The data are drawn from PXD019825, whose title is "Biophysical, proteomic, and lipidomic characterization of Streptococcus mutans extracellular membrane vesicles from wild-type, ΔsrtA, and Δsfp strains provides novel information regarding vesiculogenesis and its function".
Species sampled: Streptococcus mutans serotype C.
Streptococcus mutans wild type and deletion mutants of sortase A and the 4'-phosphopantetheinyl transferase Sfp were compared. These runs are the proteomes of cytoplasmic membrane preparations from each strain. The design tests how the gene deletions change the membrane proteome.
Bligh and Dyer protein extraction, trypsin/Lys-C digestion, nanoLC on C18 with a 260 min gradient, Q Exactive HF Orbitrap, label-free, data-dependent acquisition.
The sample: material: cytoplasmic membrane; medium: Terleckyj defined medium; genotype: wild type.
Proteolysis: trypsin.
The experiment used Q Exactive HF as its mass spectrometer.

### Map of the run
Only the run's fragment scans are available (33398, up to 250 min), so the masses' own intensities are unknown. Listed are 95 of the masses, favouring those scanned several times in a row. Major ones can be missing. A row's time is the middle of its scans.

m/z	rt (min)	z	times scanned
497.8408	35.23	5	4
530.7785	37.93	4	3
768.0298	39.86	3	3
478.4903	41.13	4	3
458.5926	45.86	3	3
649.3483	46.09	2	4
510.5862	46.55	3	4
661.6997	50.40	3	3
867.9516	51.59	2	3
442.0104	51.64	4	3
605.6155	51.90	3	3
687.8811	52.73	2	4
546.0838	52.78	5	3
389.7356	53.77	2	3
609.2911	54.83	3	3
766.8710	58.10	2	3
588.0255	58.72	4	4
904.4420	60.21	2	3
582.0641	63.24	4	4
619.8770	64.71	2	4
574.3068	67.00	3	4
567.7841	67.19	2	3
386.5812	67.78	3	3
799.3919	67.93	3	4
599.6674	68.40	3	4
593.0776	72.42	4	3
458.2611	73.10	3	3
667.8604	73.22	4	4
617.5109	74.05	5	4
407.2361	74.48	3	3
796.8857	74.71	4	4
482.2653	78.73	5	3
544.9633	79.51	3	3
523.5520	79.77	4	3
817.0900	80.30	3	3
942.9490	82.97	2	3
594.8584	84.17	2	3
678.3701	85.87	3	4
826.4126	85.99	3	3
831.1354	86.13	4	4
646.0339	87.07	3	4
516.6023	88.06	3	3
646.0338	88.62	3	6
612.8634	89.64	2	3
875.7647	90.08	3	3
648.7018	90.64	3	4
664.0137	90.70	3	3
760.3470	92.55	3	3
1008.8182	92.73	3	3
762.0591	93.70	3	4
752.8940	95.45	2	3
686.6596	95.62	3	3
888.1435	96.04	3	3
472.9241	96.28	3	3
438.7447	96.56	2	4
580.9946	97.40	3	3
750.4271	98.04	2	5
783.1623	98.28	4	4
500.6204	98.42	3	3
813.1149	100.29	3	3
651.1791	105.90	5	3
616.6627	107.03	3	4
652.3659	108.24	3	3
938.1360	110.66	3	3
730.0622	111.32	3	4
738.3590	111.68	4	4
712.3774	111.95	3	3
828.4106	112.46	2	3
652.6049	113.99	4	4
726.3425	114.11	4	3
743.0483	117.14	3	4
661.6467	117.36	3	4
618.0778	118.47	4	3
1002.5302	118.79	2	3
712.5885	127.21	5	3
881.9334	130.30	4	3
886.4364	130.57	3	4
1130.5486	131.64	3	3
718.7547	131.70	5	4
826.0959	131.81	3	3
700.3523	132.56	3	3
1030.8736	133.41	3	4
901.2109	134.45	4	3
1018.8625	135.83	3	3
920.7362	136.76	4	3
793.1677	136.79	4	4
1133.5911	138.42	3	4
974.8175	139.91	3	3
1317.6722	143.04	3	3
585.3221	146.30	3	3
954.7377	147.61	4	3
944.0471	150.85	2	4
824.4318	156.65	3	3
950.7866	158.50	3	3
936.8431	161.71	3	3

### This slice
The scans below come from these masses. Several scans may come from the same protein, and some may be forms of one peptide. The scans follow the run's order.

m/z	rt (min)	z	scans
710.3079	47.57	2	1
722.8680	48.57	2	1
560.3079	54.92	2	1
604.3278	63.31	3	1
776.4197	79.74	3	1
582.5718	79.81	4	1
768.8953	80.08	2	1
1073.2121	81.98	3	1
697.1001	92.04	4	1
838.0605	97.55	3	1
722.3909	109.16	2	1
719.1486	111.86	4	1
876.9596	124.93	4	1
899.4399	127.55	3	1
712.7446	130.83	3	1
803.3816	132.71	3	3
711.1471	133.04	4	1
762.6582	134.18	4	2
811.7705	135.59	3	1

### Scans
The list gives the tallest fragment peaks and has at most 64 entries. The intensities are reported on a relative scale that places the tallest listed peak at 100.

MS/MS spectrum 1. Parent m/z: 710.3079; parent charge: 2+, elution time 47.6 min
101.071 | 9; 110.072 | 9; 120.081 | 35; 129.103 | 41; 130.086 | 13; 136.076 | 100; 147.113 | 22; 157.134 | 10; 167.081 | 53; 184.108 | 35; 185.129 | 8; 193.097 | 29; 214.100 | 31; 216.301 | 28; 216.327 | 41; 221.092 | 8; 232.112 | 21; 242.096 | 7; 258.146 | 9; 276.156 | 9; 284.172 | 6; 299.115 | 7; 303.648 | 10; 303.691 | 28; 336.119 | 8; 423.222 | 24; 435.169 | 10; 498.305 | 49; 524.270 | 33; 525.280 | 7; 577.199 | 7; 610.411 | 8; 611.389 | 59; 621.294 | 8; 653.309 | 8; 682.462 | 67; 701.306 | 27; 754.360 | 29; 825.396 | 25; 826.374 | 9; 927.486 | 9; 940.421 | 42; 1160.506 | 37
ID: QMGYDATETFEK - 0.99
Protein: HPr kinase/phosphorylase (hprK, Q9ZA56)
Peaks accounted for: Y immonium (136.08), y8 (940.42), y1-H2O (129.10), y10 (1160.51), F immonium (120.08), y4 (524.27), y6 (754.36), int. GY-CO (193.10), parent-H2O 2+ (701.31), y7 (825.40), y3 (423.22), y1 (147.11), a2 (232.11), y1-NH3 (130.09), y2 (276.16), a1 (101.07), y2-H2O (258.15), int. GYD (336.12), int. GY (221.09), y5 (653.31), b3-H2O (299.12), b5-H2O (577.20), b2-H2O (242.10)

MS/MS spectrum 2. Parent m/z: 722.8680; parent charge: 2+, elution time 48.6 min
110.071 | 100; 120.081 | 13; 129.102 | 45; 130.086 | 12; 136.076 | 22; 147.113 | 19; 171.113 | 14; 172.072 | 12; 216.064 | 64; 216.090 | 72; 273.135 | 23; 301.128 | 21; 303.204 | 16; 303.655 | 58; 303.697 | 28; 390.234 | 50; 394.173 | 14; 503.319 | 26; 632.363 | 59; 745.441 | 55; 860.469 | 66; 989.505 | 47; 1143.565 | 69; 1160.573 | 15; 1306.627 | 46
ID: LGNGNEDIELSGVK - 0.99
Protein: HPr kinase/phosphorylase (hprK, Q9ZA56)
Peaks accounted for: y11-NH3 (1143.57), y8 (860.47), y6 (632.36), y7 (745.44), y4 (390.23), y9 (989.51), y1-H2O (129.10), y5 (503.32), y1 (147.11), y3 (303.20), y11 (1160.57), b2 (171.11), int. GN (172.07), y1-NH3 (130.09)

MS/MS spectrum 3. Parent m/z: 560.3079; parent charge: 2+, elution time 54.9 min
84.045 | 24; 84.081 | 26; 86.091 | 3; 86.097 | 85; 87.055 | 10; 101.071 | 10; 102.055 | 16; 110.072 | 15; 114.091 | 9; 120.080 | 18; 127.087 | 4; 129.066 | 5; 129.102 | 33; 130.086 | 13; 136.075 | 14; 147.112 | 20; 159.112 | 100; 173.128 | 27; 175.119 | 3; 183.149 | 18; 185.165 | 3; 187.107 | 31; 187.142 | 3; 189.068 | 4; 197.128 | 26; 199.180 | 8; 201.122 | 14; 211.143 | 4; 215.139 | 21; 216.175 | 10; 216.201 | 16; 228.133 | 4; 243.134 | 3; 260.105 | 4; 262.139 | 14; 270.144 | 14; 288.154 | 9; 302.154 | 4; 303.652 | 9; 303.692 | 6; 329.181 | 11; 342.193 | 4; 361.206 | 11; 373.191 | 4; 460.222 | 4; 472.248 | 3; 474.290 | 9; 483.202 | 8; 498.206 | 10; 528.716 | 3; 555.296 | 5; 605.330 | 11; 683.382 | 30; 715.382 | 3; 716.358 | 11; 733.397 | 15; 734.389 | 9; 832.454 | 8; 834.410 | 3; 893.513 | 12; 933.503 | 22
ID: SVTVQMLVDK - 0.99
Protein: HPr kinase/phosphorylase (hprK, Q9ZA56)
Peaks accounted for: a2 (159.11), L/I immonium (86.10), y1-H2O (129.10), b2 (187.11), int. VT-CO (173.13), K-NH3 immonium (84.08), Q-NH3 immonium (84.05), y8 (933.50), y1 (147.11), int. VT (201.12), y2 (262.14), b3-H2O (270.14), y1-NH3 (130.09), int. TVQ (329.18), y6-NH3 (716.36), y5 (605.33), y3 (361.21), Q immonium (101.07), b3 (288.15), y4 (474.29), y7 (832.45), int. TVQM (460.22), int. VQ (228.13), int. QML (373.19), int. QM (260.11), y6-H2O (715.38)

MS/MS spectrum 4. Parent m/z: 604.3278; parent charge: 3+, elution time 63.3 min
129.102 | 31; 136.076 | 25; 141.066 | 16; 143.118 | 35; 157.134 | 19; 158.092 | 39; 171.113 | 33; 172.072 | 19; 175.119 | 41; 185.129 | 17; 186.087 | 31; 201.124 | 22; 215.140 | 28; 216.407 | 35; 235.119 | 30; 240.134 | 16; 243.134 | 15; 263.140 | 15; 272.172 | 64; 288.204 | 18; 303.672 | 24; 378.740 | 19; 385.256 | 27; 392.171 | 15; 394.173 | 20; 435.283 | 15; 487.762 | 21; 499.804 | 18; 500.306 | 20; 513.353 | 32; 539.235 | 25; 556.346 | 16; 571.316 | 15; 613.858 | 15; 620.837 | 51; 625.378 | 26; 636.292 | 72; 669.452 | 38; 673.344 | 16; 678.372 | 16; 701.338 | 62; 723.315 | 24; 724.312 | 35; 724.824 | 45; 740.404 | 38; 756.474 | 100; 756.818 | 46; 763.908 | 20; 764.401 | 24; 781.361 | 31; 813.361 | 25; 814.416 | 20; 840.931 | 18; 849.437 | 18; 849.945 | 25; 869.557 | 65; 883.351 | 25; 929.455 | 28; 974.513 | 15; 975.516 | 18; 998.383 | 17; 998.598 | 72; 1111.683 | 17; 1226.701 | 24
Against scan 2, the neutral mass is about 366.24 Da heavier. Recurring here: that scan's b2. Moved by the same mass: that scan's y1 to 513.35 (y4 here), y4 to 756.47 (y7 here), y5 to 869.56 (y8 here), y6 to 998.60 (y9 here), y7 to 1111.68 (y10 here).
ID: LGNGNEDIELSGVKIPR - 0.99
Protein: HPr kinase/phosphorylase (hprK, Q9ZA56)
Peaks accounted for: y7 (756.47), y9 (998.60), y8 (869.56), y2 (272.17), y1 (175.12), y1-NH3 (158.09), a2 (143.12), b2 (171.11), y4 (513.35), int. IE-CO (215.14), y3 (385.26), y16 2+ 13C (849.95), y11 (1226.70), int. LS (201.12), y9 2+ 13C (500.31), y14 2+ (763.91), int. GN (172.07), y7 2+ (378.74), y9 2+ (499.80), y16-NH3 2+ (840.93), y16 2+ (849.44), y10 (1111.68), y10 2+ (556.35), int. IE (243.13), y8 2+ (435.28), y11 2+ (613.86)
Likely co-fragmented peptide: QRIDGMIDC[+57.0215]SPFGC[+57.0215]R/3 at m/z 604.61, with y3 (392.17), y4 (539.24), y5 (636.29), b6 (701.34), y7 (883.35), b8 (929.46), y8 (998.38)

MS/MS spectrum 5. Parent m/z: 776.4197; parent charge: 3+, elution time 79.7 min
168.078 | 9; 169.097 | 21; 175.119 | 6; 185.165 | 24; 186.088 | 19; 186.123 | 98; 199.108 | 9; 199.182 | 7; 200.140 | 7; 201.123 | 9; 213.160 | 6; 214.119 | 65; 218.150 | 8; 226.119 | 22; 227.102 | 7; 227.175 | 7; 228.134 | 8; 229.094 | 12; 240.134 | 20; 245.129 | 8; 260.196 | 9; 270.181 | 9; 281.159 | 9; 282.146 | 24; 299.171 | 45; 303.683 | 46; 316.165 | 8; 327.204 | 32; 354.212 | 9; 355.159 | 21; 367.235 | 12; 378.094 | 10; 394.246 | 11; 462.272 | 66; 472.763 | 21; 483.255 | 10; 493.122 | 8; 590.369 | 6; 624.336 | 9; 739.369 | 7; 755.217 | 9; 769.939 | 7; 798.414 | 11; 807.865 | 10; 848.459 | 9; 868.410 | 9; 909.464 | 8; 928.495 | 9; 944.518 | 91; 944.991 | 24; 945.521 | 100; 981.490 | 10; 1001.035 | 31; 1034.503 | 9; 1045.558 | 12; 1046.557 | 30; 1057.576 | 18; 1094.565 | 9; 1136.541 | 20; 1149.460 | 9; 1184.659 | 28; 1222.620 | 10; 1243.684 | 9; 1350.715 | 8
ID: NVILAIESHKQLLEDNSYLK - 0.90
Protein: Phosphoenolpyruvate carboxylase (ppc, Q8DV10)
Peaks accounted for: a2 (186.12), b2 (214.12), b3 (327.20), y17 2+ (1001.04), y18 2+ (1057.58), y10 (1222.62), y8 (981.49), y7 (868.41), y9 (1094.57), y5 (624.34), y2 (260.20), y11 (1350.72), y6 (739.37)

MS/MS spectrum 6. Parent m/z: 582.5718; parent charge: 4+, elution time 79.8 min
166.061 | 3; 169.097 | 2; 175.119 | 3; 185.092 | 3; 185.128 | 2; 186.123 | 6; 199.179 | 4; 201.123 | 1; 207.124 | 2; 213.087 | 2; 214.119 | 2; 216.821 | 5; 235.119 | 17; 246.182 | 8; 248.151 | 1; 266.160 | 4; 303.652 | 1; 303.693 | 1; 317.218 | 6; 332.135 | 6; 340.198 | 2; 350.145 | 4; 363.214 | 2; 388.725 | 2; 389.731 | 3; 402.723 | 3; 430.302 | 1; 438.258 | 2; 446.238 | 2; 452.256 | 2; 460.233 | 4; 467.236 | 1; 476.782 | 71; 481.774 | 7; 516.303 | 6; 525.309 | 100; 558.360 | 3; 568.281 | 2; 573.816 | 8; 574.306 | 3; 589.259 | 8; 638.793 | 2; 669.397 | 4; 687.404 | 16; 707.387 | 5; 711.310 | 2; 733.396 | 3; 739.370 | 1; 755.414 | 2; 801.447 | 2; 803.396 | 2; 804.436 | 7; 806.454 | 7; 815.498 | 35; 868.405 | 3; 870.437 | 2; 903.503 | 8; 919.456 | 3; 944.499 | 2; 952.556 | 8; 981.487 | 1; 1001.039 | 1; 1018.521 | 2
Same neutral mass as scan 5, at another charge and at about the same time. Shared peaks include scan 5's b2, y6, y7, y8 and y17 2+.
ID: NVILAIESHKQLLEDNSYLK - 0.90
Protein: Phosphoenolpyruvate carboxylase (ppc, Q8DV10)
Peaks accounted for: a2 (186.12), y7 (868.41), b2 (214.12), y16 2+ (944.50), y6 (739.37), y8 (981.49), y17 2+ (1001.04)

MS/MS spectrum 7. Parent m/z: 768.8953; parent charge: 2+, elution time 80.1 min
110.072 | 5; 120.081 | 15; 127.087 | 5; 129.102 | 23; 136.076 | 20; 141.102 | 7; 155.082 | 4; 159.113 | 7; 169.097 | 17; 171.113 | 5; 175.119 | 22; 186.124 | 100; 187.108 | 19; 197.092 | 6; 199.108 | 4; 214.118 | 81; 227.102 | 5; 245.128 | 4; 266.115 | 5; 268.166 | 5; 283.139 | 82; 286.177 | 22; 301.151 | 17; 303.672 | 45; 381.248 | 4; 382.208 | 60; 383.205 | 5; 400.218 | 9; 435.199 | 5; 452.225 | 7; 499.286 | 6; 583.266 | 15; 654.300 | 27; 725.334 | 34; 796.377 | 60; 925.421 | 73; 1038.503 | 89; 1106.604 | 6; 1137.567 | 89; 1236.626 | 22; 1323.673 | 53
ID: NVSVVIEAAAMNYR - 0.99
Protein: HPr kinase/phosphorylase (hprK, Q9ZA56)
Peaks accounted for: a2 (186.12), y9 (1038.50), y10 (1137.57), b3-H2O (283.14), b2 (214.12), y8 (925.42), y7 (796.38), b4-H2O (382.21), y12 (1323.67), y6 (725.33), y5 (654.30), y1 (175.12), int. VSV (286.18), y11 (1236.63), Y immonium (136.08), int. VS (187.11), int. VS-H2O (169.10), b3 (301.15), y4 (583.27), b4 (400.22), int. VS-CO (159.11), y3 (452.23), b5 (499.29), b2-NH3 (197.09), int. VSV-H2O (268.17), y3-NH3 (435.20)

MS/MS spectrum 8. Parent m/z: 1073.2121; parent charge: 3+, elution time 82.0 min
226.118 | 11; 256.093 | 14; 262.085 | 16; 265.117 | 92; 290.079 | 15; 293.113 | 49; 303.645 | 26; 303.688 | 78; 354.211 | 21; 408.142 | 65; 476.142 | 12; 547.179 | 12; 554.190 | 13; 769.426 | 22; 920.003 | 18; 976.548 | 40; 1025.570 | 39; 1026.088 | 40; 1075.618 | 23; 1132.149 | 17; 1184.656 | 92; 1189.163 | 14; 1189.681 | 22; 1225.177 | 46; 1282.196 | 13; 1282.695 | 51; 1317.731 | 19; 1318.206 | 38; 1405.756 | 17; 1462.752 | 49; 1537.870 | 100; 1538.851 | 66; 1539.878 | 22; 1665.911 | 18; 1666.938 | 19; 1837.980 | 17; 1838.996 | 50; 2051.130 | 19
ID: unknown

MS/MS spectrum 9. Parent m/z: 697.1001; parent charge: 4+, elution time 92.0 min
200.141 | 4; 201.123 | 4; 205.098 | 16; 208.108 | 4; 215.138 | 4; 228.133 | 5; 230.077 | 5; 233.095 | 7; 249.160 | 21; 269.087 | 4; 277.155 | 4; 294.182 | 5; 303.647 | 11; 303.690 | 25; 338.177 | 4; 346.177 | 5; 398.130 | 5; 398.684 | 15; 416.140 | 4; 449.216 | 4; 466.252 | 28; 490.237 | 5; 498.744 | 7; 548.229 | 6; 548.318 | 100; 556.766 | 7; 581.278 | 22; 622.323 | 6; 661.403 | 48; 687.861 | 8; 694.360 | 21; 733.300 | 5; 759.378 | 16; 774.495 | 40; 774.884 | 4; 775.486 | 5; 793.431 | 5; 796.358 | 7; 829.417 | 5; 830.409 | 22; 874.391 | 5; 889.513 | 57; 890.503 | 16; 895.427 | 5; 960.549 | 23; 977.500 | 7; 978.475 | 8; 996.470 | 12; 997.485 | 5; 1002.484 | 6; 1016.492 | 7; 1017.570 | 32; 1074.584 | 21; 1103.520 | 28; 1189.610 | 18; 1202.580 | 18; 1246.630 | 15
ID: KAQHSEDVTIQTMLVSWAHAEQFK picked at isotope +1 - 0.90
Protein: Uncharacterized protein (SMU_1436c, Q8DTB8)
Peaks accounted for: y9 (1103.52), y7 (830.41), y10 (1202.58), y6 (759.38), b7 2+ (398.68), b9 (996.47), b9-H2O (978.48), b7 (796.36), b9 2+ (498.74), y8 (1016.49), y5 (622.32), b8 (895.43), b9-NH3 2+ (490.24), y14-H2O 2+ (829.42), y2 (294.18), int. TML (346.18), b2 (200.14), y2-NH3 (277.16)

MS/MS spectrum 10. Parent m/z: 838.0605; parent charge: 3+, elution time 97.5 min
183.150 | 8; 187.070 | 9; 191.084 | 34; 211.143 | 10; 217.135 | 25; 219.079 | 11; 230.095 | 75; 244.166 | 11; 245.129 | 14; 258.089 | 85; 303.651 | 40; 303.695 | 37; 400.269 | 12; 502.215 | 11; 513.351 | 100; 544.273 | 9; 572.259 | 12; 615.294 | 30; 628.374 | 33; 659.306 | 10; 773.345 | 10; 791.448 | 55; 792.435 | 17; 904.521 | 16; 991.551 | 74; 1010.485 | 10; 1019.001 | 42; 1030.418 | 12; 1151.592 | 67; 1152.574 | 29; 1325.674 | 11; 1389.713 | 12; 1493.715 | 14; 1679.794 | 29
ID: SMPC[+57.0215]PFLGEDNLC[+57.0215]SIYDIRPK - 0.99
Protein: YkgJ family cysteine cluster protein (IGS65_004600, A0AAX1K6M8)
Peaks accounted for: y4 (513.35), int. PC[+57.0215] (258.09), int. PC[+57.0215]-CO (230.10), y8 (991.55), y9 (1151.59), y6 (791.45), y17 2+ (1019.00), a2 (191.08), y5 (628.37), int. PC[+57.0215]PFL (615.29), y14 (1679.79), int. PF-CO (217.14), y7 (904.52), int. PF (245.13), y12 (1493.72), y3 (400.27), y2 (244.17), b2 (219.08), y17-NH3 2+ (1010.49), int. PFLGED (659.31), int. PFLGE (544.27), int. GE (187.07)

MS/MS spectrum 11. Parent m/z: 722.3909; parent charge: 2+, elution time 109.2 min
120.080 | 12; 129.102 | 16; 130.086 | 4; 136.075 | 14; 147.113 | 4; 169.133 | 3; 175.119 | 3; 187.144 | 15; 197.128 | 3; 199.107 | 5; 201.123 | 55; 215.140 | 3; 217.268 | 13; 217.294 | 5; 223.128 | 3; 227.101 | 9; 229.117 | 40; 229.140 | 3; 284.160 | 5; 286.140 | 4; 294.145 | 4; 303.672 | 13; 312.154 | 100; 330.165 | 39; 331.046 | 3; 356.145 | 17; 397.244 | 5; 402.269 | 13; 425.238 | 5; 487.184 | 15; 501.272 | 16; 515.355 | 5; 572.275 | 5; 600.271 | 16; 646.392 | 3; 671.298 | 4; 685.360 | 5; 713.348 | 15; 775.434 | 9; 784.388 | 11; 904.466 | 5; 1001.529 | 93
ID: DLTIPEEMLLAAK - 0.99
Protein: HPr kinase/phosphorylase (hprK, Q9ZA56)
Peaks accounted for: b3-H2O (312.15), y9 (1001.53), a2 (201.12), b2 (229.12), b3 (330.17), int. PEE (356.15), y1-H2O (129.10), y9 2+ (501.27), int. PEEML (600.27), int. PEEM (487.18), int. PEEMLL (713.35), int. LT-CO (187.14), y4 (402.27), int. PE (227.10), y7 (775.43), int. PE-CO (199.11), b4-H2O (425.24), y5 (515.36), y1 (147.11), y1-NH3 (130.09), int. LT (215.14), int. LT-H2O (197.13), y6 (646.39)

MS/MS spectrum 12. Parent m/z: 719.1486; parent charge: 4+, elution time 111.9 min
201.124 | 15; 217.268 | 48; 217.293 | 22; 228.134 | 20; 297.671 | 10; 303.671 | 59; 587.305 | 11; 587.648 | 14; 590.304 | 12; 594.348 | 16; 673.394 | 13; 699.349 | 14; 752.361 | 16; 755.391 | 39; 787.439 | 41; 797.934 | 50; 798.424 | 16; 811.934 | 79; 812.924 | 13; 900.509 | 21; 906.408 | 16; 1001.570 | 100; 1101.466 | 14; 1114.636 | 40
ID: QRRGELGENLENLIHITINGVATGLR - 0.90
Protein: Phosphoenolpyruvate carboxylase (ppc, Q8DV10)
Peaks accounted for: y10 (1001.57), b14 2+ (811.93), y8 (787.44), y11 (1114.64), b13 2+ (755.39), y9 (900.51), int. NL (228.13), y7 (673.39), b15 3+ (587.31)

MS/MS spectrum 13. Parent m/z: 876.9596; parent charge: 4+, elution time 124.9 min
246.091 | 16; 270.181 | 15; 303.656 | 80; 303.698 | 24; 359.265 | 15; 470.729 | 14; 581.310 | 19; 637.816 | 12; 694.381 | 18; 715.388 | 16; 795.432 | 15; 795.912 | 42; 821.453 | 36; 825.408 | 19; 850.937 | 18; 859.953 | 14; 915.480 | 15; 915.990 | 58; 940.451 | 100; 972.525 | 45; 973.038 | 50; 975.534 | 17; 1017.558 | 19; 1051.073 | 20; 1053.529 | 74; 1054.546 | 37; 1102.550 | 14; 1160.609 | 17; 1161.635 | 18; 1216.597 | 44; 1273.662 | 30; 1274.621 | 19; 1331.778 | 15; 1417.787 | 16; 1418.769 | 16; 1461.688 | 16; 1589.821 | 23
ID: TSVHGVLMDIYGMGVLIQGDSGIGKSETGLELVK picked at isotope +1 - 0.90
Protein: HPr kinase/phosphorylase (hprK, Q9ZA56)
Peaks accounted for: b9 (940.45), b10 (1053.53), y18 2+ (915.99), y19 2+ (972.53), b11 (1216.60), y25-H2O 2+ (1273.66), y16 (1589.82), b6 (581.31), b7 (694.38), y17-NH3 2+ (850.94), y9 (975.53), int. GMG (246.09), b14 (1461.69), y14 (1417.79), y3 (359.27), int. GVL (270.18), y16 2+ (795.43), b9 2+ (470.73)

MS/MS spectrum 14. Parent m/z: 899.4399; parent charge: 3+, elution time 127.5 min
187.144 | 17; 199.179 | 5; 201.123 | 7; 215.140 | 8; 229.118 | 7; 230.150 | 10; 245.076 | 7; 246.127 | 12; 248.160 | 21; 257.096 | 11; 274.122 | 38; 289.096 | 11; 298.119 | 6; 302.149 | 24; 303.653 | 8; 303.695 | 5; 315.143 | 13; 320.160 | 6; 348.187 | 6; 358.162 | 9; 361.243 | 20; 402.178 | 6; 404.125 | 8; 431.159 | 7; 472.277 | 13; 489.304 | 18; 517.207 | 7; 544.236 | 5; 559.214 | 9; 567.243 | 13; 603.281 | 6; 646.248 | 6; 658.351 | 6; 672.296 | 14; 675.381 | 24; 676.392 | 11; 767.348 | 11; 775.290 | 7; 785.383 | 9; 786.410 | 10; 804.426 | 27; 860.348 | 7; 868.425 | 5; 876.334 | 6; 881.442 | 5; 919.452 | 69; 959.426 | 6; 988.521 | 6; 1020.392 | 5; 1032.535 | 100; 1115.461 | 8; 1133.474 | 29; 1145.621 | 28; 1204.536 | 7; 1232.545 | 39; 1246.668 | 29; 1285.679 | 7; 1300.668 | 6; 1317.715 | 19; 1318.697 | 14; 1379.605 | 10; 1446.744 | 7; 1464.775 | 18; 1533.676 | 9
ID: LC[+57.0215]QDEETKEVFATILDEWQLTK - 0.99
Protein: Phosphoenolpyruvate carboxylase (ppc, Q8DV10)
Peaks accounted for: y8 (1032.54), y7 (919.45), b10 (1232.55), b2 (274.12), b9 (1133.47), y10 (1246.67), y9 (1145.62), y6 (804.43), y5 (675.38), int. FAT-H2O (302.15), y2 (248.16), y3 (361.24), y11 (1317.72), y4 (489.30), y12 (1464.78), int. TI-CO (187.14), b9 2+ (567.24), int. WQ (315.14), y4-NH3 (472.28), a2 (246.13), b13-H2O 2+ (767.35), int. C[+57.0215]Q (289.10), y2-H2O (230.15), b11 (1379.61), y6-H2O (786.41), b13-H2O (1533.68), int. DEWQ (559.21), int. LDE (358.16), int. TI (215.14), int. C[+57.0215]QD (404.13), b9-H2O (1115.46), int. DEW (431.16), b6 (775.29), int. EV (229.12), y12-H2O (1446.74), b4 (517.21), int. DE (245.08), int. EV-CO (201.12), y11-NH3 (1300.67), int. FAT (320.16), y5-NH3 (658.35), b5 (646.25), b7 (876.33), b3 (402.18), int. LDEW (544.24)

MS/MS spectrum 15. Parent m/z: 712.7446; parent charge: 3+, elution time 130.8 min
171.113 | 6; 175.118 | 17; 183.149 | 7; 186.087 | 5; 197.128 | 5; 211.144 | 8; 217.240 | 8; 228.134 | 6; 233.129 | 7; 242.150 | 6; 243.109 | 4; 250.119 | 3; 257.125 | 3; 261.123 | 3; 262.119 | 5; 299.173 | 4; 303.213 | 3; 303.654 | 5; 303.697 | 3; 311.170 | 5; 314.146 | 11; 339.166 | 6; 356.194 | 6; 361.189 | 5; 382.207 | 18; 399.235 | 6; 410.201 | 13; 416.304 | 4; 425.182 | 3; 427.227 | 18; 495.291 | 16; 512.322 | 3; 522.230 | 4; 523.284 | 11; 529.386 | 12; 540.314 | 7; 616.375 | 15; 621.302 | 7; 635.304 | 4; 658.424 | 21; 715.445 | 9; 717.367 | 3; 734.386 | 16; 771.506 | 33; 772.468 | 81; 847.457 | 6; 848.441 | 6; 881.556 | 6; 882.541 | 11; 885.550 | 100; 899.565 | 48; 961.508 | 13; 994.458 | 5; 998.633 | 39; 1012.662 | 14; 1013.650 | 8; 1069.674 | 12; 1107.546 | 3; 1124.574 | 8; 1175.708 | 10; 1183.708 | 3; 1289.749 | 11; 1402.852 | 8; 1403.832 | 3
ID: LPYFNVLNYIQIELIKR - 0.99
Protein: Phosphoenolpyruvate carboxylase (ppc, Q8DV10)
Peaks accounted for: y7 (899.57), y6 (771.51), y5 (658.42), y1 (175.12), b6 (734.39), y8 (1012.66), b8 (961.51), y4 (529.39), y7-NH3 (882.54), y10 (1289.75), y9 (1175.71), y11 (1402.85), b9 (1124.57), b2 (211.14), a2 (183.15), int. PYFNV (621.30), b3-H2O (356.19), y7-H2O (881.56), b7 (847.46), int. FNV (361.19), y3 (416.30), int. PYFN (522.23), y2 (303.21), b6-NH3 (717.37), int. YFN (425.18), b9-NH3 (1107.55)
Likely co-fragmented peptide: LGANAILGVSIAVAR/2 at m/z 712.93, with b2 (171.11), b3 (242.15), b5 (427.23), b6 (540.31), y6 (616.38), y7 (715.45), y8 (772.47), y9 (885.55), y10 (998.63), y11 (1069.67), y12 (1183.71)

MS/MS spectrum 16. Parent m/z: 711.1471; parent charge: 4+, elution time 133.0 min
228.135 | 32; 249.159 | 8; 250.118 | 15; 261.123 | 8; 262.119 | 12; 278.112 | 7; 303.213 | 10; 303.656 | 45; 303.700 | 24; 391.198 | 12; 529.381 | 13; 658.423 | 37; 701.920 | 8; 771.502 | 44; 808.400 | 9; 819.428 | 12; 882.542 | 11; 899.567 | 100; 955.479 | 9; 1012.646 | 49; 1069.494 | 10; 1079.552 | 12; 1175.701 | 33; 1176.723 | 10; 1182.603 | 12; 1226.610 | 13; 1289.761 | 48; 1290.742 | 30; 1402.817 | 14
Compared with scan 15, the neutral mass is about 705.35 Da heavier. Shared peaks include scan 15's y2, y4, y5, y6, y7, y8, y9 and y10.
ID: ASLDYRLPYFNVLNYIQIELIKR - 0.99
Protein: Phosphoenolpyruvate carboxylase (ppc, Q8DV10)
Peaks accounted for: y7 (899.57), y8 (1012.65), y10 (1289.76), y6 (771.50), y5 (658.42), y9 (1175.70), int. LN (228.14), int. NY-CO (250.12), y11 (1402.82), y4 (529.38), b10 (1226.61), int. FN (262.12), b7 (819.43), int. LNY (391.20), b9 (1079.55), y7-NH3 (882.54), y2 (303.21), int. PY (261.12), y11 2+ (701.92), int. NY (278.11)

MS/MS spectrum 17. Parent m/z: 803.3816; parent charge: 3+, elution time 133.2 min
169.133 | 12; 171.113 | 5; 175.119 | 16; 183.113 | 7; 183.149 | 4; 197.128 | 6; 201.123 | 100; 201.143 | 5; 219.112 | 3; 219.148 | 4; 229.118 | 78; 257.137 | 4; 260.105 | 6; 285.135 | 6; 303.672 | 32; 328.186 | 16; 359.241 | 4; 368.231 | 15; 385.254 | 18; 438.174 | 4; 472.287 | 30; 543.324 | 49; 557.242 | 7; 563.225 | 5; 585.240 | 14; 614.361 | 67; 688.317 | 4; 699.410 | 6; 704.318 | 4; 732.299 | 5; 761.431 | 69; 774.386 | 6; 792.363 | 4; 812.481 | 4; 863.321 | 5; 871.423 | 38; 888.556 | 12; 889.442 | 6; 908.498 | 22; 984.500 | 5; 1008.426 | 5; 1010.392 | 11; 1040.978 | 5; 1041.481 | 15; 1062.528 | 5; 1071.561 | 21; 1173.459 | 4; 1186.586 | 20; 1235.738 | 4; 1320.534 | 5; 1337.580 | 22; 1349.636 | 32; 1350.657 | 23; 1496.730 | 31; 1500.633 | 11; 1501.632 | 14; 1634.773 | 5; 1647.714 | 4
ID: DLVFGNEHFYDYFFAASPIR - 0.99
Protein: Phosphoenolpyruvate carboxylase (ppc, Q8DV10)
Peaks accounted for: a2 (201.12), b2 (229.12), y7 (761.43), y6 (614.36), y5 (543.32), y12 (1496.73), y4 (472.29), y8 (908.50), b11 (1337.58), y9 (1071.56), y10 (1186.59), y3 (385.25), y1 (175.12), b3 (328.19), y3-NH3 (368.23), b9-H2O (1041.48), b12 13C (1501.63), b12 (1500.63), int. HF (285.14), y17 2+ (1040.98), int. HFYD (563.23), b13 (1647.71), int. GNEH (438.17), int. HF-CO (257.14), int. FA (219.11)

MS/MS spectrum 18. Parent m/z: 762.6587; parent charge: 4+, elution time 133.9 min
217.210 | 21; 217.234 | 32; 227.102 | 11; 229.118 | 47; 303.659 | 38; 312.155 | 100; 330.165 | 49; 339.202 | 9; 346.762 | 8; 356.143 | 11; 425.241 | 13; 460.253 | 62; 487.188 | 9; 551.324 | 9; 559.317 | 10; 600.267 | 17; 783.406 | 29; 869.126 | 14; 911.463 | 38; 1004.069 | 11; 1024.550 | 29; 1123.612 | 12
ID: DLTIPEEMLLAAKEEGIAVLQSHVPTSR - 0.90
Protein: HPr kinase/phosphorylase (hprK, Q9ZA56)
Peaks accounted for: b3-H2O (312.16), y4 (460.25), b3 (330.17), b2 (229.12), y8 (911.46), y7 (783.41), y9 (1024.55), int. PEEML (600.27), y24 3+ (869.13), b4-H2O (425.24), y10 (1123.61), int. PE (227.10), int. PEE (356.14), y5 (559.32), int. PEEM (487.19)

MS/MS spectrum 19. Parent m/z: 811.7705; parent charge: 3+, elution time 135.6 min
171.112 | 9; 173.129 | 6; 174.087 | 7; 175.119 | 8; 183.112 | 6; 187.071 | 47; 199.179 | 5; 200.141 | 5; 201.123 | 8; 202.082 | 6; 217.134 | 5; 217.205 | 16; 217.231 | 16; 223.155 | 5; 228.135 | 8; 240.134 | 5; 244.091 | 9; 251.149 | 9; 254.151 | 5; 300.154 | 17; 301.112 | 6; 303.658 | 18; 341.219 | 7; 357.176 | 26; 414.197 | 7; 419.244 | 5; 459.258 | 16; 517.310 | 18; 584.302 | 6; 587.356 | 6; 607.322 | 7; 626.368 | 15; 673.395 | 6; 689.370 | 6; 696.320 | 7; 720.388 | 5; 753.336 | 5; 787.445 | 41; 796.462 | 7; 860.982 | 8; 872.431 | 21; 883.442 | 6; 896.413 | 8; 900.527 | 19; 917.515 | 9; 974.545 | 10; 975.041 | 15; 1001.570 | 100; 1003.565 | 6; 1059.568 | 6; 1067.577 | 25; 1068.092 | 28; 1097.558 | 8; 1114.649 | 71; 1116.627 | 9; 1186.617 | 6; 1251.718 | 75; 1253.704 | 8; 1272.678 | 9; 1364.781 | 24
Compared with scan 12, this peptide measures about 440.28 Da lighter. Shared peaks include scan 12's y7, y8, y9, y10 and y11.
ID: GELGENLENLIHITINGVATGLR - 0.90
Protein: Phosphoenolpyruvate carboxylase (ppc, Q8DV10)
Peaks accounted for: y10 (1001.57), y12 (1251.72), y11 (1114.65), b2 (187.07), y8 (787.45), b4 (357.18), y20 2+ (1067.58), y13 (1364.78), y9 (900.53), y5 (517.31), b3 (300.15), y18 2+ 13C (975.04), y12 2+ (626.37), y18 2+ (974.55), int. EN (244.09), int. IH (251.15), y17 2+ (917.52), int. LG (171.11), int. NL (228.14), y1 (175.12), y16 2+ (860.98), int. NLI (341.22), int. LGEN (414.20), y15 2+ (796.46), b7-NH3 (696.32), y7 (673.40), int. GEN (301.11), int. IH-CO (223.16)

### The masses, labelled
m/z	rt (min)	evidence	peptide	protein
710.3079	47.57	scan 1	QMGYDATETFEK	hprK
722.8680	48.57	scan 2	LGNGNEDIELSGVK	hprK
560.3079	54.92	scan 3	SVTVQMLVDK	hprK
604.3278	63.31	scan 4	LGNGNEDIELSGVKIPR	hprK
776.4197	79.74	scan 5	NVILAIESHKQLLEDNSYLK	ppc
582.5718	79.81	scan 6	NVILAIESHKQLLEDNSYLK	ppc
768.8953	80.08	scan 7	NVSVVIEAAAMNYR	hprK
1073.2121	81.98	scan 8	no label	-
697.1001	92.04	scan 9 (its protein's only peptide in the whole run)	KAQHSEDVTIQTMLVSWAHAEQFK picked at isotope +1	Uncharacterized protein (Q8DTB8) (rests on one peptide)
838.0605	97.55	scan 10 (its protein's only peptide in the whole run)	SMPC[+57.0215]PFLGEDNLC[+57.0215]SIYDIRPK	YkgJ family cysteine cluster protein (A0AAX1K6M8) (rests on one peptide)
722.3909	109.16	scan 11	DLTIPEEMLLAAK	hprK
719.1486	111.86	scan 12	QRRGELGENLENLIHITINGVATGLR	ppc
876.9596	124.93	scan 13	TSVHGVLMDIYGMGVLIQGDSGIGKSETGLELVK picked at isotope +1	hprK
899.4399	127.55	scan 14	LC[+57.0215]QDEETKEVFATILDEWQLTK	ppc
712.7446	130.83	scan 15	LPYFNVLNYIQIELIKR	ppc
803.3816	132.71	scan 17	DLVFGNEHFYDYFFAASPIR	ppc
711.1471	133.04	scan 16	ASLDYRLPYFNVLNYIQIELIKR	ppc
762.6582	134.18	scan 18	DLTIPEEMLLAAKEEGIAVLQSHVPTSR	hprK
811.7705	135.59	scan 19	GELGENLENLIHITINGVATGLR	ppc

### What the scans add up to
- Scans 1, 2, 3, 4, 7, 11, 13 and 18: 8 peptides of HPr kinase/phosphorylase (hprK, Q9ZA56). These scans cover residues 2-11, 91-118, 135-168, 244-260, 270-283 and 286-297 of its 311 residues.
- Scans 5, 6, 12, 14, 15, 16, 17 and 19: 7 peptides of Phosphoenolpyruvate carboxylase (ppc, Q8DV10). These scans cover residues 697-716 and 814-904 of its 907 residues.